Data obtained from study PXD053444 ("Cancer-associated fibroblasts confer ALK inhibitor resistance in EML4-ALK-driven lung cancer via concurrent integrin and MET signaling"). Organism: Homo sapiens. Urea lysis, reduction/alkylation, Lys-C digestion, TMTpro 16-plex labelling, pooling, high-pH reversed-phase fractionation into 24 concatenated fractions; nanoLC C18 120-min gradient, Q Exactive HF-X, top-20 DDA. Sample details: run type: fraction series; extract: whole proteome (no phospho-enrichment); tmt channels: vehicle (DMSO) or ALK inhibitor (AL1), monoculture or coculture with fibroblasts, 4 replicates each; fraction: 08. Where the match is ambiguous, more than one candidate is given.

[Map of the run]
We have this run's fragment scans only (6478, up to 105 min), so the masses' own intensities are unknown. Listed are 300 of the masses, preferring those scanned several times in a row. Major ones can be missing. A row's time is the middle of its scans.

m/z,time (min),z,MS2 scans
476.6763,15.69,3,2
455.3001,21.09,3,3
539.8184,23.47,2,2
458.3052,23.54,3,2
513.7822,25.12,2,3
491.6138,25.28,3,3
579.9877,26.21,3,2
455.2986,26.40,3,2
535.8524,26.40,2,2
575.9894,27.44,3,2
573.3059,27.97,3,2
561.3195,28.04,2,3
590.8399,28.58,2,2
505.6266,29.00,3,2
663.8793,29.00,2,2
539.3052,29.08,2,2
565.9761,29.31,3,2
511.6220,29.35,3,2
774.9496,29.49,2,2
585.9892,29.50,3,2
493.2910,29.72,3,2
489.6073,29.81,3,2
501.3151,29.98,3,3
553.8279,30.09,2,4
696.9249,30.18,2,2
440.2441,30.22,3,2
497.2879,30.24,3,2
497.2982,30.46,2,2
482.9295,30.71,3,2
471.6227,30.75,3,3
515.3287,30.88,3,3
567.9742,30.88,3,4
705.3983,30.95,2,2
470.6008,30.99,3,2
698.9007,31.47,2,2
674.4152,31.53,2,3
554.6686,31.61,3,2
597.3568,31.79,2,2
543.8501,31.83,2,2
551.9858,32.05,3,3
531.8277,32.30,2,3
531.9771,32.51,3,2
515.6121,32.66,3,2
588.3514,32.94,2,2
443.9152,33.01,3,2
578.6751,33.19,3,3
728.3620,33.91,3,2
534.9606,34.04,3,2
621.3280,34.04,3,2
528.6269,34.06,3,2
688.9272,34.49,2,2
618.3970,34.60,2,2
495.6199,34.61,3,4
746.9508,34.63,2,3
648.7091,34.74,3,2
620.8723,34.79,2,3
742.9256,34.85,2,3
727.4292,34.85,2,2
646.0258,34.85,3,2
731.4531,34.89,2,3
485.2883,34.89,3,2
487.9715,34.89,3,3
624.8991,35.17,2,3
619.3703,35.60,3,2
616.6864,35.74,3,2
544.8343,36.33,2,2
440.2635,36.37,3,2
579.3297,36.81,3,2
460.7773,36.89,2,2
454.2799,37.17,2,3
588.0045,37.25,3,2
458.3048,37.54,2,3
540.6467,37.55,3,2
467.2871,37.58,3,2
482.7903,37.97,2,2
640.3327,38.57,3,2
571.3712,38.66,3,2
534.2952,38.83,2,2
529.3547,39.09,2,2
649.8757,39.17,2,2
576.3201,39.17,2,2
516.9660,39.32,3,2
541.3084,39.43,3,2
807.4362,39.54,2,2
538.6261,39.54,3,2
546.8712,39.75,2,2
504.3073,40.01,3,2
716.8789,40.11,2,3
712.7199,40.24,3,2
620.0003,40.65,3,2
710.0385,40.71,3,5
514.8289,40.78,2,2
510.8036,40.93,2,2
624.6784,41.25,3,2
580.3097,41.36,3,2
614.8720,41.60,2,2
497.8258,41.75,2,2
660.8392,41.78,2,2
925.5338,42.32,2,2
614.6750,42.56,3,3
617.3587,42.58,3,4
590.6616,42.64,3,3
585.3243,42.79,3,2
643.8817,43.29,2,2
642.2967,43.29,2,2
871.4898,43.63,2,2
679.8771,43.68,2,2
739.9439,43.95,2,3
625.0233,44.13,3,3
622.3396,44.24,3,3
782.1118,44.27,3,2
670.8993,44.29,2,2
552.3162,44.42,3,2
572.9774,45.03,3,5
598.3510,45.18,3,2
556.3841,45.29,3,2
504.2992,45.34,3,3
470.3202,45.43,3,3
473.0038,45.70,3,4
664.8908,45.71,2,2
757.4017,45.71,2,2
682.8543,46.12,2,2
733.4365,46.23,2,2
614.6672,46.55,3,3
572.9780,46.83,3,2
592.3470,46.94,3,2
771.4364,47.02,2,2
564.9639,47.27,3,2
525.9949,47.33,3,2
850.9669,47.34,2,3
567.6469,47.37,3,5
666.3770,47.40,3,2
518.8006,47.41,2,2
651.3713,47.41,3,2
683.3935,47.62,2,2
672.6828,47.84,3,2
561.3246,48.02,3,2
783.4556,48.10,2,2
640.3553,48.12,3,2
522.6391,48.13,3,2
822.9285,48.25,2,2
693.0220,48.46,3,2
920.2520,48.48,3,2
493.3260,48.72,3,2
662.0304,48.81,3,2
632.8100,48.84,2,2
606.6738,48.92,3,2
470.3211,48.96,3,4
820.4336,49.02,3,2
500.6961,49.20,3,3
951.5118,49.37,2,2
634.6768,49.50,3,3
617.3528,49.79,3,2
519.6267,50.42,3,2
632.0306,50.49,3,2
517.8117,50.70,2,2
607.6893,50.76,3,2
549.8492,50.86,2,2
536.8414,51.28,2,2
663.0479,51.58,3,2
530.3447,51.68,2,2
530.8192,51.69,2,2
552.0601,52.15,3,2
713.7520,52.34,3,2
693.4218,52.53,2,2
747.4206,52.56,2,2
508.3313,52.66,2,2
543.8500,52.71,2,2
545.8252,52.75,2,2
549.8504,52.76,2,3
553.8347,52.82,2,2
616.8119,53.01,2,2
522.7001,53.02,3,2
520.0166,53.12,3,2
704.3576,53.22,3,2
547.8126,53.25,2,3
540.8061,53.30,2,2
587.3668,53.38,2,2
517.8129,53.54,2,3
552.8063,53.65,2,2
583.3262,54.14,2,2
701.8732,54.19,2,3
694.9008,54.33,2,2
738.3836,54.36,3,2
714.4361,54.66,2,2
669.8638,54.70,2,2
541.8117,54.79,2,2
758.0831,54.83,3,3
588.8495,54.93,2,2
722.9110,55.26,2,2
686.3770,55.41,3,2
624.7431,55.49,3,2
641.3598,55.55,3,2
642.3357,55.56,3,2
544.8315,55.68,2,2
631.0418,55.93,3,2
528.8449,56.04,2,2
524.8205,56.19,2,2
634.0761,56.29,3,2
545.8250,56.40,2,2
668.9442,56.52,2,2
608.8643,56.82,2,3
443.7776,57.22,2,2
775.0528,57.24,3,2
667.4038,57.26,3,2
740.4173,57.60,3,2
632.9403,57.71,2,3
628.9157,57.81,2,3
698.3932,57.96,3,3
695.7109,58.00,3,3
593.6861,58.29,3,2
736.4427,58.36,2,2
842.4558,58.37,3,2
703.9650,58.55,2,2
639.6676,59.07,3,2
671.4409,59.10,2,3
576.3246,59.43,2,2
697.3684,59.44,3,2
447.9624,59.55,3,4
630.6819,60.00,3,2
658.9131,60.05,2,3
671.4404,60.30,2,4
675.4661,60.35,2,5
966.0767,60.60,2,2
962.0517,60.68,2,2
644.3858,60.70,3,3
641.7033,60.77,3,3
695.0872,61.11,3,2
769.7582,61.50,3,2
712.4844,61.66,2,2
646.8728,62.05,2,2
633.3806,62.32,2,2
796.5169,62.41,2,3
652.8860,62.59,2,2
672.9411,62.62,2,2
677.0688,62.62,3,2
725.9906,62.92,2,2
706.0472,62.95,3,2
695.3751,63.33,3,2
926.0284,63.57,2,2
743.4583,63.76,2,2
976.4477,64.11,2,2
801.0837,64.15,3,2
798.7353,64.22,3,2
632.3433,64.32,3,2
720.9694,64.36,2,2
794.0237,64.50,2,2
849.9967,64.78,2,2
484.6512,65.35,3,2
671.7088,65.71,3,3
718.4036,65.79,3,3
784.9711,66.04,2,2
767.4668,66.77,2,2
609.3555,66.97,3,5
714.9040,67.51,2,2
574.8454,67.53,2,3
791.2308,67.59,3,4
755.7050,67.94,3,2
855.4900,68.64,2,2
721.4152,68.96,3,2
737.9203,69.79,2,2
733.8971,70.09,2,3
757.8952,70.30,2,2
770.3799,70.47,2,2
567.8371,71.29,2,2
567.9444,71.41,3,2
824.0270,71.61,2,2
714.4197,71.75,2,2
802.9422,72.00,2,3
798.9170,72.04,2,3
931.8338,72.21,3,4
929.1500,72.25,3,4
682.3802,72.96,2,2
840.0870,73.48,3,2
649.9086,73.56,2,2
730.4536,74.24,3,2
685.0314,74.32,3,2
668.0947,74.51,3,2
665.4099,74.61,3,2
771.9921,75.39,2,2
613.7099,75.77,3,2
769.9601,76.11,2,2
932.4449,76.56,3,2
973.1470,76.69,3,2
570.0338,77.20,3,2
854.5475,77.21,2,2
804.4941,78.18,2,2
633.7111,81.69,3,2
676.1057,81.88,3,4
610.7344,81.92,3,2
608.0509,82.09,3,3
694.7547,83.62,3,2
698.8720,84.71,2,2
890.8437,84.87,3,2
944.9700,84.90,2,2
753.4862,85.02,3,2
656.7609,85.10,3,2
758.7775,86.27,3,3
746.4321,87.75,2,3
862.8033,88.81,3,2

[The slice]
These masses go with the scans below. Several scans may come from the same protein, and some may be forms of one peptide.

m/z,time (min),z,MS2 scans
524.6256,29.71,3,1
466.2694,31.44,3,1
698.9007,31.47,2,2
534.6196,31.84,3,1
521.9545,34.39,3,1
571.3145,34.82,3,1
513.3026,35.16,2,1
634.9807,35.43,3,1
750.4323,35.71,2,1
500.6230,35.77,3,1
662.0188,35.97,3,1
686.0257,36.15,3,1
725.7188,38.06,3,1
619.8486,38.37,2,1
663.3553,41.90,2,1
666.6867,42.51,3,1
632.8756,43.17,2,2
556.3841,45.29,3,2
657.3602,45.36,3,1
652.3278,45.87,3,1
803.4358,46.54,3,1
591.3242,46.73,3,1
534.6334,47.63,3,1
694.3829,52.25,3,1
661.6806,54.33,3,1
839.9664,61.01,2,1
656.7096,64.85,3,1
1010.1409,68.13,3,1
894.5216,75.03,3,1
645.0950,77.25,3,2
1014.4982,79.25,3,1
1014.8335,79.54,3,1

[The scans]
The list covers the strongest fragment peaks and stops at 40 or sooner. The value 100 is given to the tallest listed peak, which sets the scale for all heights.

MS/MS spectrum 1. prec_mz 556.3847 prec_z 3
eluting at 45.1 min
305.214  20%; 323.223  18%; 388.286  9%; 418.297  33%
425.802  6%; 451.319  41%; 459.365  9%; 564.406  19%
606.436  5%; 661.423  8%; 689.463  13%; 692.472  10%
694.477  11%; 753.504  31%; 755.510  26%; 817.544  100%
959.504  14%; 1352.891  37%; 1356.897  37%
Ranking:
1. [+304.2071]-LK[+304.2071]PGVIK[+304.2071], 0.95
What each peak is: 451.319 (y1+) | 564.406 (y2+) | 817.544 (y5+) | 418.297 (b1+) | 425.802 (b2++) | 305.214 (tag ion)

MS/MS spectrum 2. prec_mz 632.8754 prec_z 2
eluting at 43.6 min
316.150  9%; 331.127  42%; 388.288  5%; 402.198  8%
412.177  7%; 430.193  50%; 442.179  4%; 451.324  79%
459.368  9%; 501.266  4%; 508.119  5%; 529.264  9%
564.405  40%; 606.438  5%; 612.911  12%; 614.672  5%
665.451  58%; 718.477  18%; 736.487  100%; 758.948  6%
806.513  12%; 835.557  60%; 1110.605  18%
Ranking:
1. NTDVVATLK[+304.2071], 0.99
What each peak is: 451.324 (y1+) | 564.405 (y2+) | 665.451 (y3+) | 736.487 (y4+) | 835.557 (y5+) | 331.127 (b3+) | 430.193 (b4+) | 529.264 (b5+) | 718.477 (y4-H2O+) | 412.177 (b4-H2O+) | 402.198 (a4+) | 501.266 (a5+) | 316.150 (internal-TDV)

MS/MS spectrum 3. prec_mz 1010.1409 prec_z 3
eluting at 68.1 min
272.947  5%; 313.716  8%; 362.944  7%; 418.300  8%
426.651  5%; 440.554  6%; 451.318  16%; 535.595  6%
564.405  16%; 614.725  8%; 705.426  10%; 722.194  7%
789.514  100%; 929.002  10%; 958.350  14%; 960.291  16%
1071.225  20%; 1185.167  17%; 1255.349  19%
Ranking:
1. [+304.2071]-IMGVEEEDDDDDDDDNLPQLK[+304.2071], 0.90
What each peak is: 451.318 (y1+) | 564.405 (y2+) | 789.514 (y4+) | 418.300 (b1+) | 705.426 (b4+)

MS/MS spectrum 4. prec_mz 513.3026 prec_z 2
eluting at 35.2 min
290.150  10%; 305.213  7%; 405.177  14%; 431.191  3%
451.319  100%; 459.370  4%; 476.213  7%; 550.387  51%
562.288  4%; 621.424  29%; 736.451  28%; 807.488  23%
Ranking:
1. FAADAVK[+304.2071], 0.99
What each peak is: 451.319 (y1+) | 550.387 (y2+) | 621.424 (y3+) | 736.451 (y4+) | 807.488 (y5+) | 290.150 (b3+) | 405.177 (b4+) | 476.213 (b5+) | 305.213 (tag ion)

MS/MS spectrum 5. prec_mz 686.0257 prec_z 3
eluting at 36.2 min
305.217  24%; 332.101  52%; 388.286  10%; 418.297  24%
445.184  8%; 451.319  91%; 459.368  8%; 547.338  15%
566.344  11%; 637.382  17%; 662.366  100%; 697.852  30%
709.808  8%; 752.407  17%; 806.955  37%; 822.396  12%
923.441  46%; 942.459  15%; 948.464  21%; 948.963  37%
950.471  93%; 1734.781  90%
Ranking:
1. [+304.2071]-LEDC[+57.0215]TPQRDADK[+304.2071], 0.99
What each peak is: 451.319 (y1+) | 566.344 (y2+) | 637.382 (y3+) | 752.407 (y4+) | 697.852 (y9++) | 418.297 (b1+) | 547.338 (b2+) | 662.366 (b3+) | 822.396 (b4+) | 923.441 (b5+)

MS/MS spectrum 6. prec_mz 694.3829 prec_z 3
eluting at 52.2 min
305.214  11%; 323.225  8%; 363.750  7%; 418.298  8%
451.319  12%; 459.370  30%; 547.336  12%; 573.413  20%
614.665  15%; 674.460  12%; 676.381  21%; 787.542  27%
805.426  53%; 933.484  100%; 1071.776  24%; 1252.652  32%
Ranking:
1. [+304.2071]-ELEEQPTREDVK[+304.2071], 0.90
What each peak is: 451.319 (y1+) | 547.336 (b2+) | 676.381 (b3+) | 805.426 (b4+) | 933.484 (b5+) | 305.214 (tag ion)

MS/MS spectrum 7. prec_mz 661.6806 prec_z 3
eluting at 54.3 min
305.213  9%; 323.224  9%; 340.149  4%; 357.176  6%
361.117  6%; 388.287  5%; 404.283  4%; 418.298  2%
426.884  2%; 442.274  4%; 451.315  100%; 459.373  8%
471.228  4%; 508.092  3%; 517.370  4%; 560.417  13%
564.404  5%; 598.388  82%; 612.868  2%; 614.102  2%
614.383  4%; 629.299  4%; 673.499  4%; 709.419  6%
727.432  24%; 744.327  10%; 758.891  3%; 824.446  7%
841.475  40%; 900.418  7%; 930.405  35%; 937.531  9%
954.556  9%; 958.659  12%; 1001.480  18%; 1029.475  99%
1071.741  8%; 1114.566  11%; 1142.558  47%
Ranking:
1. SQQERDWVLNEFK[+304.2071], 0.99
What each peak is: 451.315 (y1+) | 598.388 (y2+) | 727.432 (y3+) | 841.475 (y4+) | 954.556 (y5+) | 629.299 (b5+) | 744.327 (b6+) | 930.405 (b7+) | 1029.475 (b8+) | 1142.558 (b9+) | 709.419 (y3-H2O+) | 824.446 (y4-NH3+) | 937.531 (y5-NH3+) | 1001.480 (a8+) | 1114.566 (a9+) | 357.176 (internal-LNE) | 305.213 (tag ion)

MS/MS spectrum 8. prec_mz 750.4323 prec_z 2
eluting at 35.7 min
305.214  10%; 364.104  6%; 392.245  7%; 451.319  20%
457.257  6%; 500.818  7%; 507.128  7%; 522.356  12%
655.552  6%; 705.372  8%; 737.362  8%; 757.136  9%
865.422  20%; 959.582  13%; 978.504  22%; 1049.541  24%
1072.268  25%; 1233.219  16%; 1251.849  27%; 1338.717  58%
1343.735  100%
Ranking:
1. [+304.2071]-SSEEQIAK[+304.2071], 0.99
What each peak is: 451.319 (y1+) | 522.356 (y2+) | 392.245 (b1+) | 737.362 (b4+) | 865.422 (b5+) | 978.504 (b6+) | 1049.541 (b7+) | 305.214 (tag ion)

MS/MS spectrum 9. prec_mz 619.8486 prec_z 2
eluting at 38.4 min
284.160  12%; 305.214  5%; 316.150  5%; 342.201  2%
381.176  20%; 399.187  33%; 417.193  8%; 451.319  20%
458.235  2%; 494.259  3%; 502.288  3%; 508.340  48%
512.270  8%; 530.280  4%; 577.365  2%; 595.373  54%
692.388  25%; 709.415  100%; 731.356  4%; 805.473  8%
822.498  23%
Ranking:
1. DISTLNSGK[+304.2071], 0.99
What each peak is: 451.319 (y1+) | 508.340 (y2+) | 595.373 (y3+) | 709.415 (y4+) | 822.498 (y5+) | 316.150 (b3+) | 417.193 (b4+) | 530.280 (b5+) | 731.356 (b7+) | 577.365 (y3-H2O+) | 692.388 (y4-NH3+) | 805.473 (y5-NH3+) | 399.187 (b4-H2O+) | 512.270 (b5-H2O+) | 502.288 (a5+) | 305.214 (tag ion)

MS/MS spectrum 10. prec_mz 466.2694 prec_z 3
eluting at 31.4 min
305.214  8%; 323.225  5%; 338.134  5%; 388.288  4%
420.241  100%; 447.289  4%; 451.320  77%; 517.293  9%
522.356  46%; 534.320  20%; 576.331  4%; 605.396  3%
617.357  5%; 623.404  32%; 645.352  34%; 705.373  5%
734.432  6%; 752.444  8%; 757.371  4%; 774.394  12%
Ranking:
1. [+304.2071]-DPQETAK[+304.2071], 0.99
What each peak is: 451.320 (y1+) | 522.356 (y2+) | 623.404 (y3+) | 752.444 (y4+) | 420.241 (b1+) | 517.293 (b2+) | 645.352 (b3+) | 774.394 (b4+) | 605.396 (y3-H2O+) | 734.432 (y4-H2O+) | 757.371 (b4-NH3+) | 617.357 (a3+) | 305.214 (tag ion)

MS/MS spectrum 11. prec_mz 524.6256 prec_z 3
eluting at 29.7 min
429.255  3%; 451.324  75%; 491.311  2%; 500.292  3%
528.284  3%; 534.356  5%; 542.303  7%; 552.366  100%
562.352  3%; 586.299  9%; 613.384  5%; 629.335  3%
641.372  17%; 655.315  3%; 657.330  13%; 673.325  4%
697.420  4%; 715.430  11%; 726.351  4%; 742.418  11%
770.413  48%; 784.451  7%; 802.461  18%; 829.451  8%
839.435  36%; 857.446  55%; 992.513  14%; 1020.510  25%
Ranking:
1. LASRNVESYTK[+304.2071], 0.90
What each peak is: 451.324 (y1+) | 552.366 (y2+) | 715.430 (y3+) | 802.461 (y4+) | 542.303 (b5+) | 641.372 (b6+) | 770.413 (b7+) | 857.446 (b8+) | 1020.510 (b9+) | 534.356 (y2-H2O+) | 697.420 (y3-H2O+) | 784.451 (y4-H2O+) | 839.435 (b8-H2O+) | 742.418 (a7+) | 829.451 (a8+) | 992.513 (a9+)

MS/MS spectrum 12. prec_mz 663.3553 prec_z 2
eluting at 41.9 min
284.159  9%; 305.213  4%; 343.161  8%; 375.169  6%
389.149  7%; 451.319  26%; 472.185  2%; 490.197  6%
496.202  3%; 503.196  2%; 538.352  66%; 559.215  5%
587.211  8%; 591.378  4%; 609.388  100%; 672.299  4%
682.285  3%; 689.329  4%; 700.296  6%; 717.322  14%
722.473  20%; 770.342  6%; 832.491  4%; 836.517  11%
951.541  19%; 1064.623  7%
Ranking:
1. TC[+57.0215]LDNLASK[+304.2071], 0.99
What each peak is: 451.319 (y1+) | 538.352 (y2+) | 609.388 (y3+) | 722.473 (y4+) | 836.517 (y5+) | 951.541 (y6+) | 1064.623 (y7+) | 375.169 (b3+) | 490.197 (b4+) | 717.322 (b6+) | 591.378 (y3-H2O+) | 472.185 (b4-H2O+) | 587.211 (b5-NH3+) | 700.296 (b6-NH3+) | 770.342 (b7-H2O+) | 689.329 (a6+) | 343.161 (internal-LDN) | 389.149 (internal-C[+57.0215]LD) | 305.213 (tag ion)

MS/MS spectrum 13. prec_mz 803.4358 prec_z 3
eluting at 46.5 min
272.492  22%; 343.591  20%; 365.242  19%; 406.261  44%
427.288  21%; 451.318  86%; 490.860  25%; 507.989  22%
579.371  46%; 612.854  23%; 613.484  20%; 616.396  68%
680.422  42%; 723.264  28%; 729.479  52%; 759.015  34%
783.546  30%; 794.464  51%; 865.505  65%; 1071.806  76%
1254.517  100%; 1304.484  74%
Ranking:
1. [+304.2071]-TPIIEEEQNNAANTQK[+304.2071], 0.99
What each peak is: 451.318 (y1+) | 579.371 (y2+) | 680.422 (y3+) | 794.464 (y4+) | 865.505 (y5+) | 406.261 (b1+) | 616.396 (b3+) | 729.479 (b4+)

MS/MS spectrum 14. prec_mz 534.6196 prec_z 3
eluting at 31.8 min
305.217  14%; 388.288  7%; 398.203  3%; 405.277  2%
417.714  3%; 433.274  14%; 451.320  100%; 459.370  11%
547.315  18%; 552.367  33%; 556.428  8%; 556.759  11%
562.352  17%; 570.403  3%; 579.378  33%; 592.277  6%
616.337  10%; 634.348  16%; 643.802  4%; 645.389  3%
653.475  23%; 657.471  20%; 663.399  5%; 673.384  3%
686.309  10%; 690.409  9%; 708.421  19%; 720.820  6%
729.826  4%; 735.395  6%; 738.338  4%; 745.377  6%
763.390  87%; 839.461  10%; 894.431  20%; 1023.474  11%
Ranking:
1. [+304.2071]-QNSEMEQK[+304.2071], 0.99
What each peak is: 451.320 (y1+) | 579.378 (y2+) | 708.421 (y3+) | 839.461 (y4+) | 433.274 (b1+) | 547.315 (b2+) | 634.348 (b3+) | 763.390 (b4+) | 894.431 (b5+) | 1023.474 (b6+) | 562.352 (y2-NH3+) | 690.409 (y3-H2O+) | 616.337 (b3-H2O+) | 745.377 (b4-H2O+) | 405.277 (a1+) | 735.395 (a4+)

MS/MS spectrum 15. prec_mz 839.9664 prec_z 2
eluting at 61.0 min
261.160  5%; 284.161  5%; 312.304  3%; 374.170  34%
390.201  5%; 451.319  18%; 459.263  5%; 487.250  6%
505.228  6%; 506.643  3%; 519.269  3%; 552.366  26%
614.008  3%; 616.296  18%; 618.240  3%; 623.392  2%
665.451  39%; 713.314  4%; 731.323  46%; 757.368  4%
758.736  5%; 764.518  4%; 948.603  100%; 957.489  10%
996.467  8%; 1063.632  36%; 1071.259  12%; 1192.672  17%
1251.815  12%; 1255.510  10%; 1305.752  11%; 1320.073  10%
Ranking:
1. PEFLEDPSVLTK[+304.2071], 0.99
What each peak is: 451.319 (y1+) | 552.366 (y2+) | 665.451 (y3+) | 764.518 (y4+) | 948.603 (y6+) | 1063.632 (y7+) | 1192.672 (y8+) | 1305.752 (y9+) | 374.170 (b3+) | 487.250 (b4+) | 616.296 (b5+) | 731.323 (b6+) | 713.314 (b6-H2O+) | 996.467 (b9-H2O+) | 459.263 (a4+) | 261.160 (internal-FL) | 284.161 (internal-PSV) | 390.201 (internal-EFL) | 505.228 (internal-FLED)

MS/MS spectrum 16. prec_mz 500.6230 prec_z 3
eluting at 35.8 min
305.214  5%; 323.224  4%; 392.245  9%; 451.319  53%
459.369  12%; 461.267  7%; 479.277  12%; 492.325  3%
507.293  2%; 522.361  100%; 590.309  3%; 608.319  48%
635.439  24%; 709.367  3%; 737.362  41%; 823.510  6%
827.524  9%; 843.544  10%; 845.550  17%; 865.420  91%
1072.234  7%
The same neutral mass as scan 8, in a different charge state and at about the same time. Recurring here: that scan's b1+, b4+, b5+, y1+ and y2+.
Ranking:
1. [+304.2071]-SSEEQIAK[+304.2071], 0.99
What each peak is: 451.319 (y1+) | 522.361 (y2+) | 635.439 (y3+) | 392.245 (b1+) | 479.277 (b2+) | 608.319 (b3+) | 737.362 (b4+) | 865.420 (b5+) | 461.267 (b2-H2O+) | 590.309 (b3-H2O+) | 709.367 (a4+) | 305.214 (tag ion)

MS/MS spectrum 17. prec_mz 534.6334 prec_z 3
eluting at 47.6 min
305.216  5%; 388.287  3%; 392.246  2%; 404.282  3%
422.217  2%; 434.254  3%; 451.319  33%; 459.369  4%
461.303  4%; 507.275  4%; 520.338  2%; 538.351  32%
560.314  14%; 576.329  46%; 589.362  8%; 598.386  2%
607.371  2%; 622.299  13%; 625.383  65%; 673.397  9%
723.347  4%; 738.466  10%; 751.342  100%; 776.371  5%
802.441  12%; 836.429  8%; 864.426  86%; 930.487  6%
Ranking:
1. [+304.2071]-SDDELLSSK[+304.2071], 0.99
What each peak is: 451.319 (y1+) | 538.351 (y2+) | 625.383 (y3+) | 738.466 (y4+) | 392.246 (b1+) | 507.275 (b2+) | 622.299 (b3+) | 751.342 (b4+) | 864.426 (b5+) | 520.338 (y2-H2O+) | 607.371 (y3-H2O+) | 723.347 (a4+) | 836.429 (a5+) | 305.216 (tag ion)

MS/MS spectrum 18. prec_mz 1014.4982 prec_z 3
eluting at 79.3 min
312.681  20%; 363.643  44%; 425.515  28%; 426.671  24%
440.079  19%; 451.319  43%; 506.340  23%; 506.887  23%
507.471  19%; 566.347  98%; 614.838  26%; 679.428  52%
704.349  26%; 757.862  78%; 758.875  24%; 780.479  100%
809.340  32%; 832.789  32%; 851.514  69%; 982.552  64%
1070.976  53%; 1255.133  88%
Ranking:
1. [+304.2071]-ERYMEEMADTADAIEMATLDK[+304.2071], 0.90
What each peak is: 451.319 (y1+) | 566.347 (y2+) | 679.428 (y3+) | 780.479 (y4+) | 851.514 (y5+) | 982.552 (y6+)

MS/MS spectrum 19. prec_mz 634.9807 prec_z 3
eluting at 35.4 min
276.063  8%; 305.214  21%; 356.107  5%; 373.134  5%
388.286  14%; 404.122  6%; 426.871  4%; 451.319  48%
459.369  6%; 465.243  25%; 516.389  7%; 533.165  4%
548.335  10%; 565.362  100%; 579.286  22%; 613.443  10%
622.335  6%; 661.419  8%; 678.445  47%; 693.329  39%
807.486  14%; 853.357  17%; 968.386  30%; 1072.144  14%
Ranking:
1. [+304.2071]-C[+57.0215]NNC[+57.0215]DQELNK[+304.2071], 0.99
What each peak is: 451.319 (y1+) | 565.362 (y2+) | 678.445 (y3+) | 807.486 (y4+) | 465.243 (b1+) | 579.286 (b2+) | 693.329 (b3+) | 853.357 (b4+) | 968.386 (b5+) | 548.335 (y2-NH3+) | 661.419 (y3-NH3+) | 276.063 (internal-C[+57.0215]D) | 373.134 (internal-DQE) | 404.122 (internal-C[+57.0215]DQ) | 533.165 (internal-C[+57.0215]DQE) | 305.214 (tag ion)

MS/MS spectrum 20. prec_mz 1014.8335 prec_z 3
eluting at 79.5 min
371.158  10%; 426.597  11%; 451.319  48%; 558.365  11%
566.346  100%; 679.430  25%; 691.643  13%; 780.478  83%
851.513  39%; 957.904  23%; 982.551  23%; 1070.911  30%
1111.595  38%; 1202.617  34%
Ranking:
1. [+304.2071]-ERYMEEMADTADAIEMATLDK[+304.2071] isolated at M+1, 0.90
What each peak is: 451.319 (y1+) | 566.346 (y2+) | 679.430 (y3+) | 780.478 (y4+) | 851.513 (y5+) | 982.551 (y6+) | 1111.595 (y7+)

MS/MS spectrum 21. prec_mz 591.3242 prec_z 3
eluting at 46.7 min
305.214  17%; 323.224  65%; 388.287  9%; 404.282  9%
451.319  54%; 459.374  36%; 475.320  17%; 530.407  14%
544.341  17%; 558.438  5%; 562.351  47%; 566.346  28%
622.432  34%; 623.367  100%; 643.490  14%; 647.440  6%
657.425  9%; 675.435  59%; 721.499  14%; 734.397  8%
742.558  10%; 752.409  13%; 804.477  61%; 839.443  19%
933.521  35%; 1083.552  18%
Ranking:
1. [+304.2071]-VASLEESEGN[+0.9840]K[+304.2071], 0.99
What each peak is: 451.319 (y1+) | 566.346 (y2+) | 623.367 (y3+) | 752.409 (y4+) | 839.443 (y5+) | 404.282 (b1+) | 475.320 (b2+) | 562.351 (b3+) | 675.435 (b4+) | 804.477 (b5+) | 933.521 (b6+) | 734.397 (y4-H2O+) | 544.341 (b3-H2O+) | 657.425 (b4-H2O+) | 647.440 (a4+) | 305.214 (tag ion)

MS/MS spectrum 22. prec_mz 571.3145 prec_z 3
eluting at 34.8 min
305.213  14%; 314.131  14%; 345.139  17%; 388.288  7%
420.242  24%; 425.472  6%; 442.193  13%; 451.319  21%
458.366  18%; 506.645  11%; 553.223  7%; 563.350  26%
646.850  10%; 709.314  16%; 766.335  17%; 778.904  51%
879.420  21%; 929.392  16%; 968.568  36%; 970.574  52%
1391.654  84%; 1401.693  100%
Ranking:
1. [+304.2071]-DC[+57.0215]EGLPREK[+304.2071], 0.99
What each peak is: 451.319 (y1+) | 646.850 (y8++) | 420.242 (b1+) | 709.314 (b3+) | 766.335 (b4+) | 879.420 (b5+) | 305.213 (tag ion)

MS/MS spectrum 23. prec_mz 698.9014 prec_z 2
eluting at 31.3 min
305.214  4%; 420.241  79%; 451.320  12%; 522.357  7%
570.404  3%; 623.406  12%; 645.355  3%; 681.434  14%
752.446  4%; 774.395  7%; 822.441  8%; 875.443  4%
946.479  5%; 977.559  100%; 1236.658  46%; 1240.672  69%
Same neutral mass as scan 10, at another charge and at about the same time. Recurring here: scan 10's b1+, b3+, b4+, y1+, y2+, y3+ and y4+.
Ranking:
1. [+304.2071]-DPQETAK[+304.2071], 0.99
What each peak is: 451.320 (y1+) | 522.357 (y2+) | 623.406 (y3+) | 752.446 (y4+) | 977.559 (y6+) | 420.241 (b1+) | 645.355 (b3+) | 774.395 (b4+) | 875.443 (b5+) | 946.479 (b6+) | 305.214 (tag ion)

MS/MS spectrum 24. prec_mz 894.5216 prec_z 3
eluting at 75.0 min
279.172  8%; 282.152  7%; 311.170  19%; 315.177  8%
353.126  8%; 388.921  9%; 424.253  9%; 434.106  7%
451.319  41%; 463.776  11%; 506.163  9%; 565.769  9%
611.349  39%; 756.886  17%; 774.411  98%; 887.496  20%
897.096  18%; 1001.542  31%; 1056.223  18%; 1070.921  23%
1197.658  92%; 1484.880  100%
Ranking:
1. [+304.2071]-RLGIVWQDVLPVNIYC[+57.0215]K[+304.2071], 0.90
What each peak is: 451.319 (y1+) | 611.349 (y2+) | 774.411 (y3+) | 887.496 (y4+) | 1001.542 (y5+) | 1197.658 (y7+) | 1484.880 (b10+) | 311.170 (internal-PVN) | 424.253 (internal-LPVN)

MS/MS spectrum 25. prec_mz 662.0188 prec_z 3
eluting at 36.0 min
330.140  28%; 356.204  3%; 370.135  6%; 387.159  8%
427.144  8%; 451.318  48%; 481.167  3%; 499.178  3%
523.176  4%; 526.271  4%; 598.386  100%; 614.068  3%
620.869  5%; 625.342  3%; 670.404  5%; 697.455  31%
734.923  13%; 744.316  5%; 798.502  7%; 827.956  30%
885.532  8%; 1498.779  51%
Ranking:
1. NSQGEEVAQRSTVFK[+304.2071], 0.99
What each peak is: 451.318 (y1+) | 598.386 (y2+) | 697.455 (y3+) | 798.502 (y4+) | 885.532 (y5+) | 620.869 (y8++) | 670.404 (y9++) | 734.923 (y10++) | 827.956 (y12++) | 330.140 (b3+) | 387.159 (b4+) | 744.316 (b7+) | 370.135 (b4-NH3+) | 499.178 (b5-NH3+) | 356.204 (internal-AQR)

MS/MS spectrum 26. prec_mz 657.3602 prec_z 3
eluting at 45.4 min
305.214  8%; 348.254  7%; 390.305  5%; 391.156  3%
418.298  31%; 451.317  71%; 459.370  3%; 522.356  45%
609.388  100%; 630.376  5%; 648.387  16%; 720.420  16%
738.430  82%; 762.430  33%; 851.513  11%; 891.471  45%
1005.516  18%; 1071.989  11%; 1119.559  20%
Ranking:
1. [+304.2071]-IETNENNLESAK[+304.2071], 0.99
What each peak is: 451.317 (y1+) | 522.356 (y2+) | 609.388 (y3+) | 738.430 (y4+) | 851.513 (y5+) | 418.298 (b1+) | 648.387 (b3+) | 762.430 (b4+) | 891.471 (b5+) | 1005.516 (b6+) | 1119.559 (b7+) | 720.420 (y4-H2O+) | 630.376 (b3-H2O+) | 390.305 (a1+) | 305.214 (tag ion)

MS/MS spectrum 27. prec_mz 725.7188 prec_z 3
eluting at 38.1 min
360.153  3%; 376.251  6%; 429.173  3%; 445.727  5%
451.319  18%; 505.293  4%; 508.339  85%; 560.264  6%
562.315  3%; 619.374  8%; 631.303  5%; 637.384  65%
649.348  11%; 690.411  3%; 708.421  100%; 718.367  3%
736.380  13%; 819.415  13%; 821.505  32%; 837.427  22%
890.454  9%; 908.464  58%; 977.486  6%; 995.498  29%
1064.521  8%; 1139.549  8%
Ranking:
1. [+304.2071]-AEGSSTASSGSQLAEGK[+304.2071], 0.99
What each peak is: 451.319 (y1+) | 508.339 (y2+) | 637.384 (y3+) | 708.421 (y4+) | 821.505 (y5+) | 376.251 (b1+) | 505.293 (b2+) | 562.315 (b3+) | 649.348 (b4+) | 736.380 (b5+) | 837.427 (b6+) | 908.464 (b7+) | 995.498 (b8+) | 1139.549 (b10+) | 619.374 (y3-H2O+) | 690.411 (y4-H2O+) | 718.367 (b5-H2O+) | 819.415 (b6-H2O+) | 890.454 (b7-H2O+) | 977.486 (b8-H2O+) | 1064.521 (b9-H2O+) | 360.153 (internal-SGSQ)

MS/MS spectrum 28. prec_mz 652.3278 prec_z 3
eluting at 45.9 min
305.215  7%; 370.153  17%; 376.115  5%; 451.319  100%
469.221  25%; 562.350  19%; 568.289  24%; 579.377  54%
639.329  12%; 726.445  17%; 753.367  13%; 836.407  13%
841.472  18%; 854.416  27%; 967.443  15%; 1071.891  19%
Ranking:
1. THMVVANTMEDFQK[+304.2071], 0.99
What each peak is: 451.319 (y1+) | 579.377 (y2+) | 726.445 (y3+) | 841.472 (y4+) | 370.153 (b3+) | 469.221 (b4+) | 568.289 (b5+) | 639.329 (b6+) | 753.367 (b7+) | 854.416 (b8+) | 562.350 (y2-NH3+) | 836.407 (b8-H2O+) | 967.443 (b9-H2O+) | 376.115 (internal-MED) | 305.215 (tag ion)

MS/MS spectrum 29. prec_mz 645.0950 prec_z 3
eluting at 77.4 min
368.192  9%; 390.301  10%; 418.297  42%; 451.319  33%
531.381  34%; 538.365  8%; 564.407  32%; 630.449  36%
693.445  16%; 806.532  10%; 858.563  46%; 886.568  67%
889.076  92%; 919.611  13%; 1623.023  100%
Ranking:
1. [+304.2071]-LIVLDRLIELK[+304.2071], 0.99
What each peak is: 451.319 (y1+) | 564.407 (y2+) | 693.445 (y3+) | 806.532 (y4+) | 919.611 (y5+) | 538.365 (y6++) | 418.297 (b1+) | 531.381 (b2+) | 630.449 (b3+) | 858.563 (b5+) | 390.301 (a1+)

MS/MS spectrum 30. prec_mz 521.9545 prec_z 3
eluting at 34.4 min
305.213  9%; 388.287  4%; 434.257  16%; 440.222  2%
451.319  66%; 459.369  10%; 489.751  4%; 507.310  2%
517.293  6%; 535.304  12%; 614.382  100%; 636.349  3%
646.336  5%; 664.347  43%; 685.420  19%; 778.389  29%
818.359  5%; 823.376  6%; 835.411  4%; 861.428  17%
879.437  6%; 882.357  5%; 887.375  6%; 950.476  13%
Ranking:
1. [+304.2071]-ETENTAYK[+304.2071], 0.99
What each peak is: 451.319 (y1+) | 614.382 (y2+) | 685.420 (y3+) | 434.257 (b1+) | 535.304 (b2+) | 664.347 (b3+) | 778.389 (b4+) | 879.437 (b5+) | 950.476 (b6+) | 517.293 (b2-H2O+) | 646.336 (b3-H2O+) | 861.428 (b5-H2O+) | 507.310 (a2+) | 636.349 (a3+) | 305.213 (tag ion)

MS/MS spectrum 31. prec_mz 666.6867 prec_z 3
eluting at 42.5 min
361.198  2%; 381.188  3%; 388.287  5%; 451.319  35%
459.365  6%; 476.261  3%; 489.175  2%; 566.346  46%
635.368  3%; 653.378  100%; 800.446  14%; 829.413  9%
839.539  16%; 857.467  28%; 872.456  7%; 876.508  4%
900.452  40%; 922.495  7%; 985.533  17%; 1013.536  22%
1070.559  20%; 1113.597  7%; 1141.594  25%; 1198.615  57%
Ranking:
1. TSNVAREAALGAGFSDK[+304.2071], 0.90
What each peak is: 451.319 (y1+) | 566.346 (y2+) | 653.378 (y3+) | 800.446 (y4+) | 857.467 (y5+) | 985.533 (y7+) | 829.413 (b8+) | 900.452 (b9+) | 1013.536 (b10+) | 1070.559 (b11+) | 1141.594 (b12+) | 1198.615 (b13+) | 635.368 (y3-H2O+) | 872.456 (a9+) | 1113.597 (a12+)

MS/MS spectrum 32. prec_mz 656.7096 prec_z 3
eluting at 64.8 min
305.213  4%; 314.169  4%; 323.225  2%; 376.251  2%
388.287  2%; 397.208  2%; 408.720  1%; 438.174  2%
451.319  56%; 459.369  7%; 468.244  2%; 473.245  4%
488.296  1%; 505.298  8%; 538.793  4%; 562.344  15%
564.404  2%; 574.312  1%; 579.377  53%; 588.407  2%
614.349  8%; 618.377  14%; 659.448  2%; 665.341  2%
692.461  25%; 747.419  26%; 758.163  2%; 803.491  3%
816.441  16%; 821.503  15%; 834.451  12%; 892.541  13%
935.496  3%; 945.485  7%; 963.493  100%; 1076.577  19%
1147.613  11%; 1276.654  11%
Ranking:
1. [+304.2071]-AELESEIAELQK[+304.2071], 0.99
What each peak is: 451.319 (y1+) | 579.377 (y2+) | 692.461 (y3+) | 821.503 (y4+) | 892.541 (y5+) | 376.251 (b1+) | 505.298 (b2+) | 618.377 (b3+) | 747.419 (b4+) | 834.451 (b5+) | 963.493 (b6+) | 1076.577 (b7+) | 1147.613 (b8+) | 1276.654 (b9+) | 803.491 (y4-H2O+) | 816.441 (b5-H2O+) | 945.485 (b6-H2O+) | 935.496 (a6+) | 314.169 (internal-EIA) | 305.213 (tag ion)

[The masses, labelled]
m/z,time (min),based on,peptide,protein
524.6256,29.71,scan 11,LASRNVESYTK[+304.2071],RPN1
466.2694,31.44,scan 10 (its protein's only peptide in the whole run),[+304.2071]-DPQETAK[+304.2071],MVP (rests on one peptide)
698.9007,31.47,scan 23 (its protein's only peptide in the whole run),[+304.2071]-DPQETAK[+304.2071],MVP (rests on one peptide)
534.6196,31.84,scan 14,[+304.2071]-QNSEMEQK[+304.2071],GOLGA4
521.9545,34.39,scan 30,[+304.2071]-ETENTAYK[+304.2071],WDR44
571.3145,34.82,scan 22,[+304.2071]-DC[+57.0215]EGLPREK[+304.2071],XRN2
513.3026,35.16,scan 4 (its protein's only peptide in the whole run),FAADAVK[+304.2071],TALDO1 (rests on one peptide)
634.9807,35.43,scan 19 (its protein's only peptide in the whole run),[+304.2071]-C[+57.0215]NNC[+57.0215]DQELNK[+304.2071],NOL11 (rests on one peptide)
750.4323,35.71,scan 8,[+304.2071]-SSEEQIAK[+304.2071],GOLGA4
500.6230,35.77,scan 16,[+304.2071]-SSEEQIAK[+304.2071],GOLGA4
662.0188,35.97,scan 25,NSQGEEVAQRSTVFK[+304.2071],LMNB1
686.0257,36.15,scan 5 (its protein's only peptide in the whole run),[+304.2071]-LEDC[+57.0215]TPQRDADK[+304.2071],TSPAN6 (rests on one peptide)
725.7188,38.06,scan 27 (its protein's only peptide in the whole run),[+304.2071]-AEGSSTASSGSQLAEGK[+304.2071],FAM120A (rests on one peptide)
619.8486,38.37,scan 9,DISTLNSGK[+304.2071],RPN1
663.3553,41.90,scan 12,TC[+57.0215]LDNLASK[+304.2071],IQGAP1
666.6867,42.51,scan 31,TSNVAREAALGAGFSDK[+304.2071],HADHB
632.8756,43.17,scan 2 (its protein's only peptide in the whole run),NTDVVATLK[+304.2071],HDGFL2 (rests on one peptide)
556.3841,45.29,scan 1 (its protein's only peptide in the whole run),[+304.2071]-LK[+304.2071]PGVIK[+304.2071],LMO7 (rests on one peptide)
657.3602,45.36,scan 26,[+304.2071]-IETNENNLESAK[+304.2071],CKAP4
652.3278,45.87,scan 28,THMVVANTMEDFQK[+304.2071],EPRS1
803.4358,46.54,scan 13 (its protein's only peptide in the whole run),[+304.2071]-TPIIEEEQNNAANTQK[+304.2071],OXR1 (rests on one peptide)
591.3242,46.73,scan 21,[+304.2071]-VASLEESEGN[+0.9840]K[+304.2071],CKAP4
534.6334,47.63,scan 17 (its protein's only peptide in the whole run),[+304.2071]-SDDELLSSK[+304.2071],NAV1 (rests on one peptide)
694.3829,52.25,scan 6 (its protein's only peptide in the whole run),[+304.2071]-ELEEQPTREDVK[+304.2071],KAT6A (rests on one peptide)
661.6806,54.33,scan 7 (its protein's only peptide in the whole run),SQQERDWVLNEFK[+304.2071],DDX5 (rests on one peptide)
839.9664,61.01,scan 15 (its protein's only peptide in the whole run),PEFLEDPSVLTK[+304.2071],TMPO (rests on one peptide)
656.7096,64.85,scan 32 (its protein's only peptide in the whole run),[+304.2071]-AELESEIAELQK[+304.2071],FOSB (rests on one peptide)
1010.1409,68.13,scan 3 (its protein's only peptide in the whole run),[+304.2071]-IMGVEEEDDDDDDDDNLPQLK[+304.2071],ANKRD40 (rests on one peptide)
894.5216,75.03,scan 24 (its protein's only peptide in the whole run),[+304.2071]-RLGIVWQDVLPVNIYC[+57.0215]K[+304.2071],ZW10 (rests on one peptide)
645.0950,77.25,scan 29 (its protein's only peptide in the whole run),[+304.2071]-LIVLDRLIELK[+304.2071],COPB1 (rests on one peptide)
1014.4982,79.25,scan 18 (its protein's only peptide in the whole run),[+304.2071]-ERYMEEMADTADAIEMATLDK[+304.2071],DCTN1 (rests on one peptide)
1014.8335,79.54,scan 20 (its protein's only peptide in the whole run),[+304.2071]-ERYMEEMADTADAIEMATLDK[+304.2071] isolated at M+1,DCTN1 (rests on one peptide)

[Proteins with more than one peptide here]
- Scans 8, 14 and 16: 2 peptides of Golgin subfamily A member 4 (GOLGA4, Q13439). These scans cover residues 473-480 and 873-880 of its 2230 residues.
- Scans 9 and 11: 2 peptides of Dolichyl-diphosphooligosaccharide--protein glycosyltransferase subunit 1 (RPN1, P04843). These scans cover residues 177-187 and 508-516 of its 607 residues.
- Scans 21 and 26: 2 peptides of Cytoskeleton-associated protein 4 (CKAP4, Q07065). These scans cover residues 273-283 and 567-578 of its 602 residues.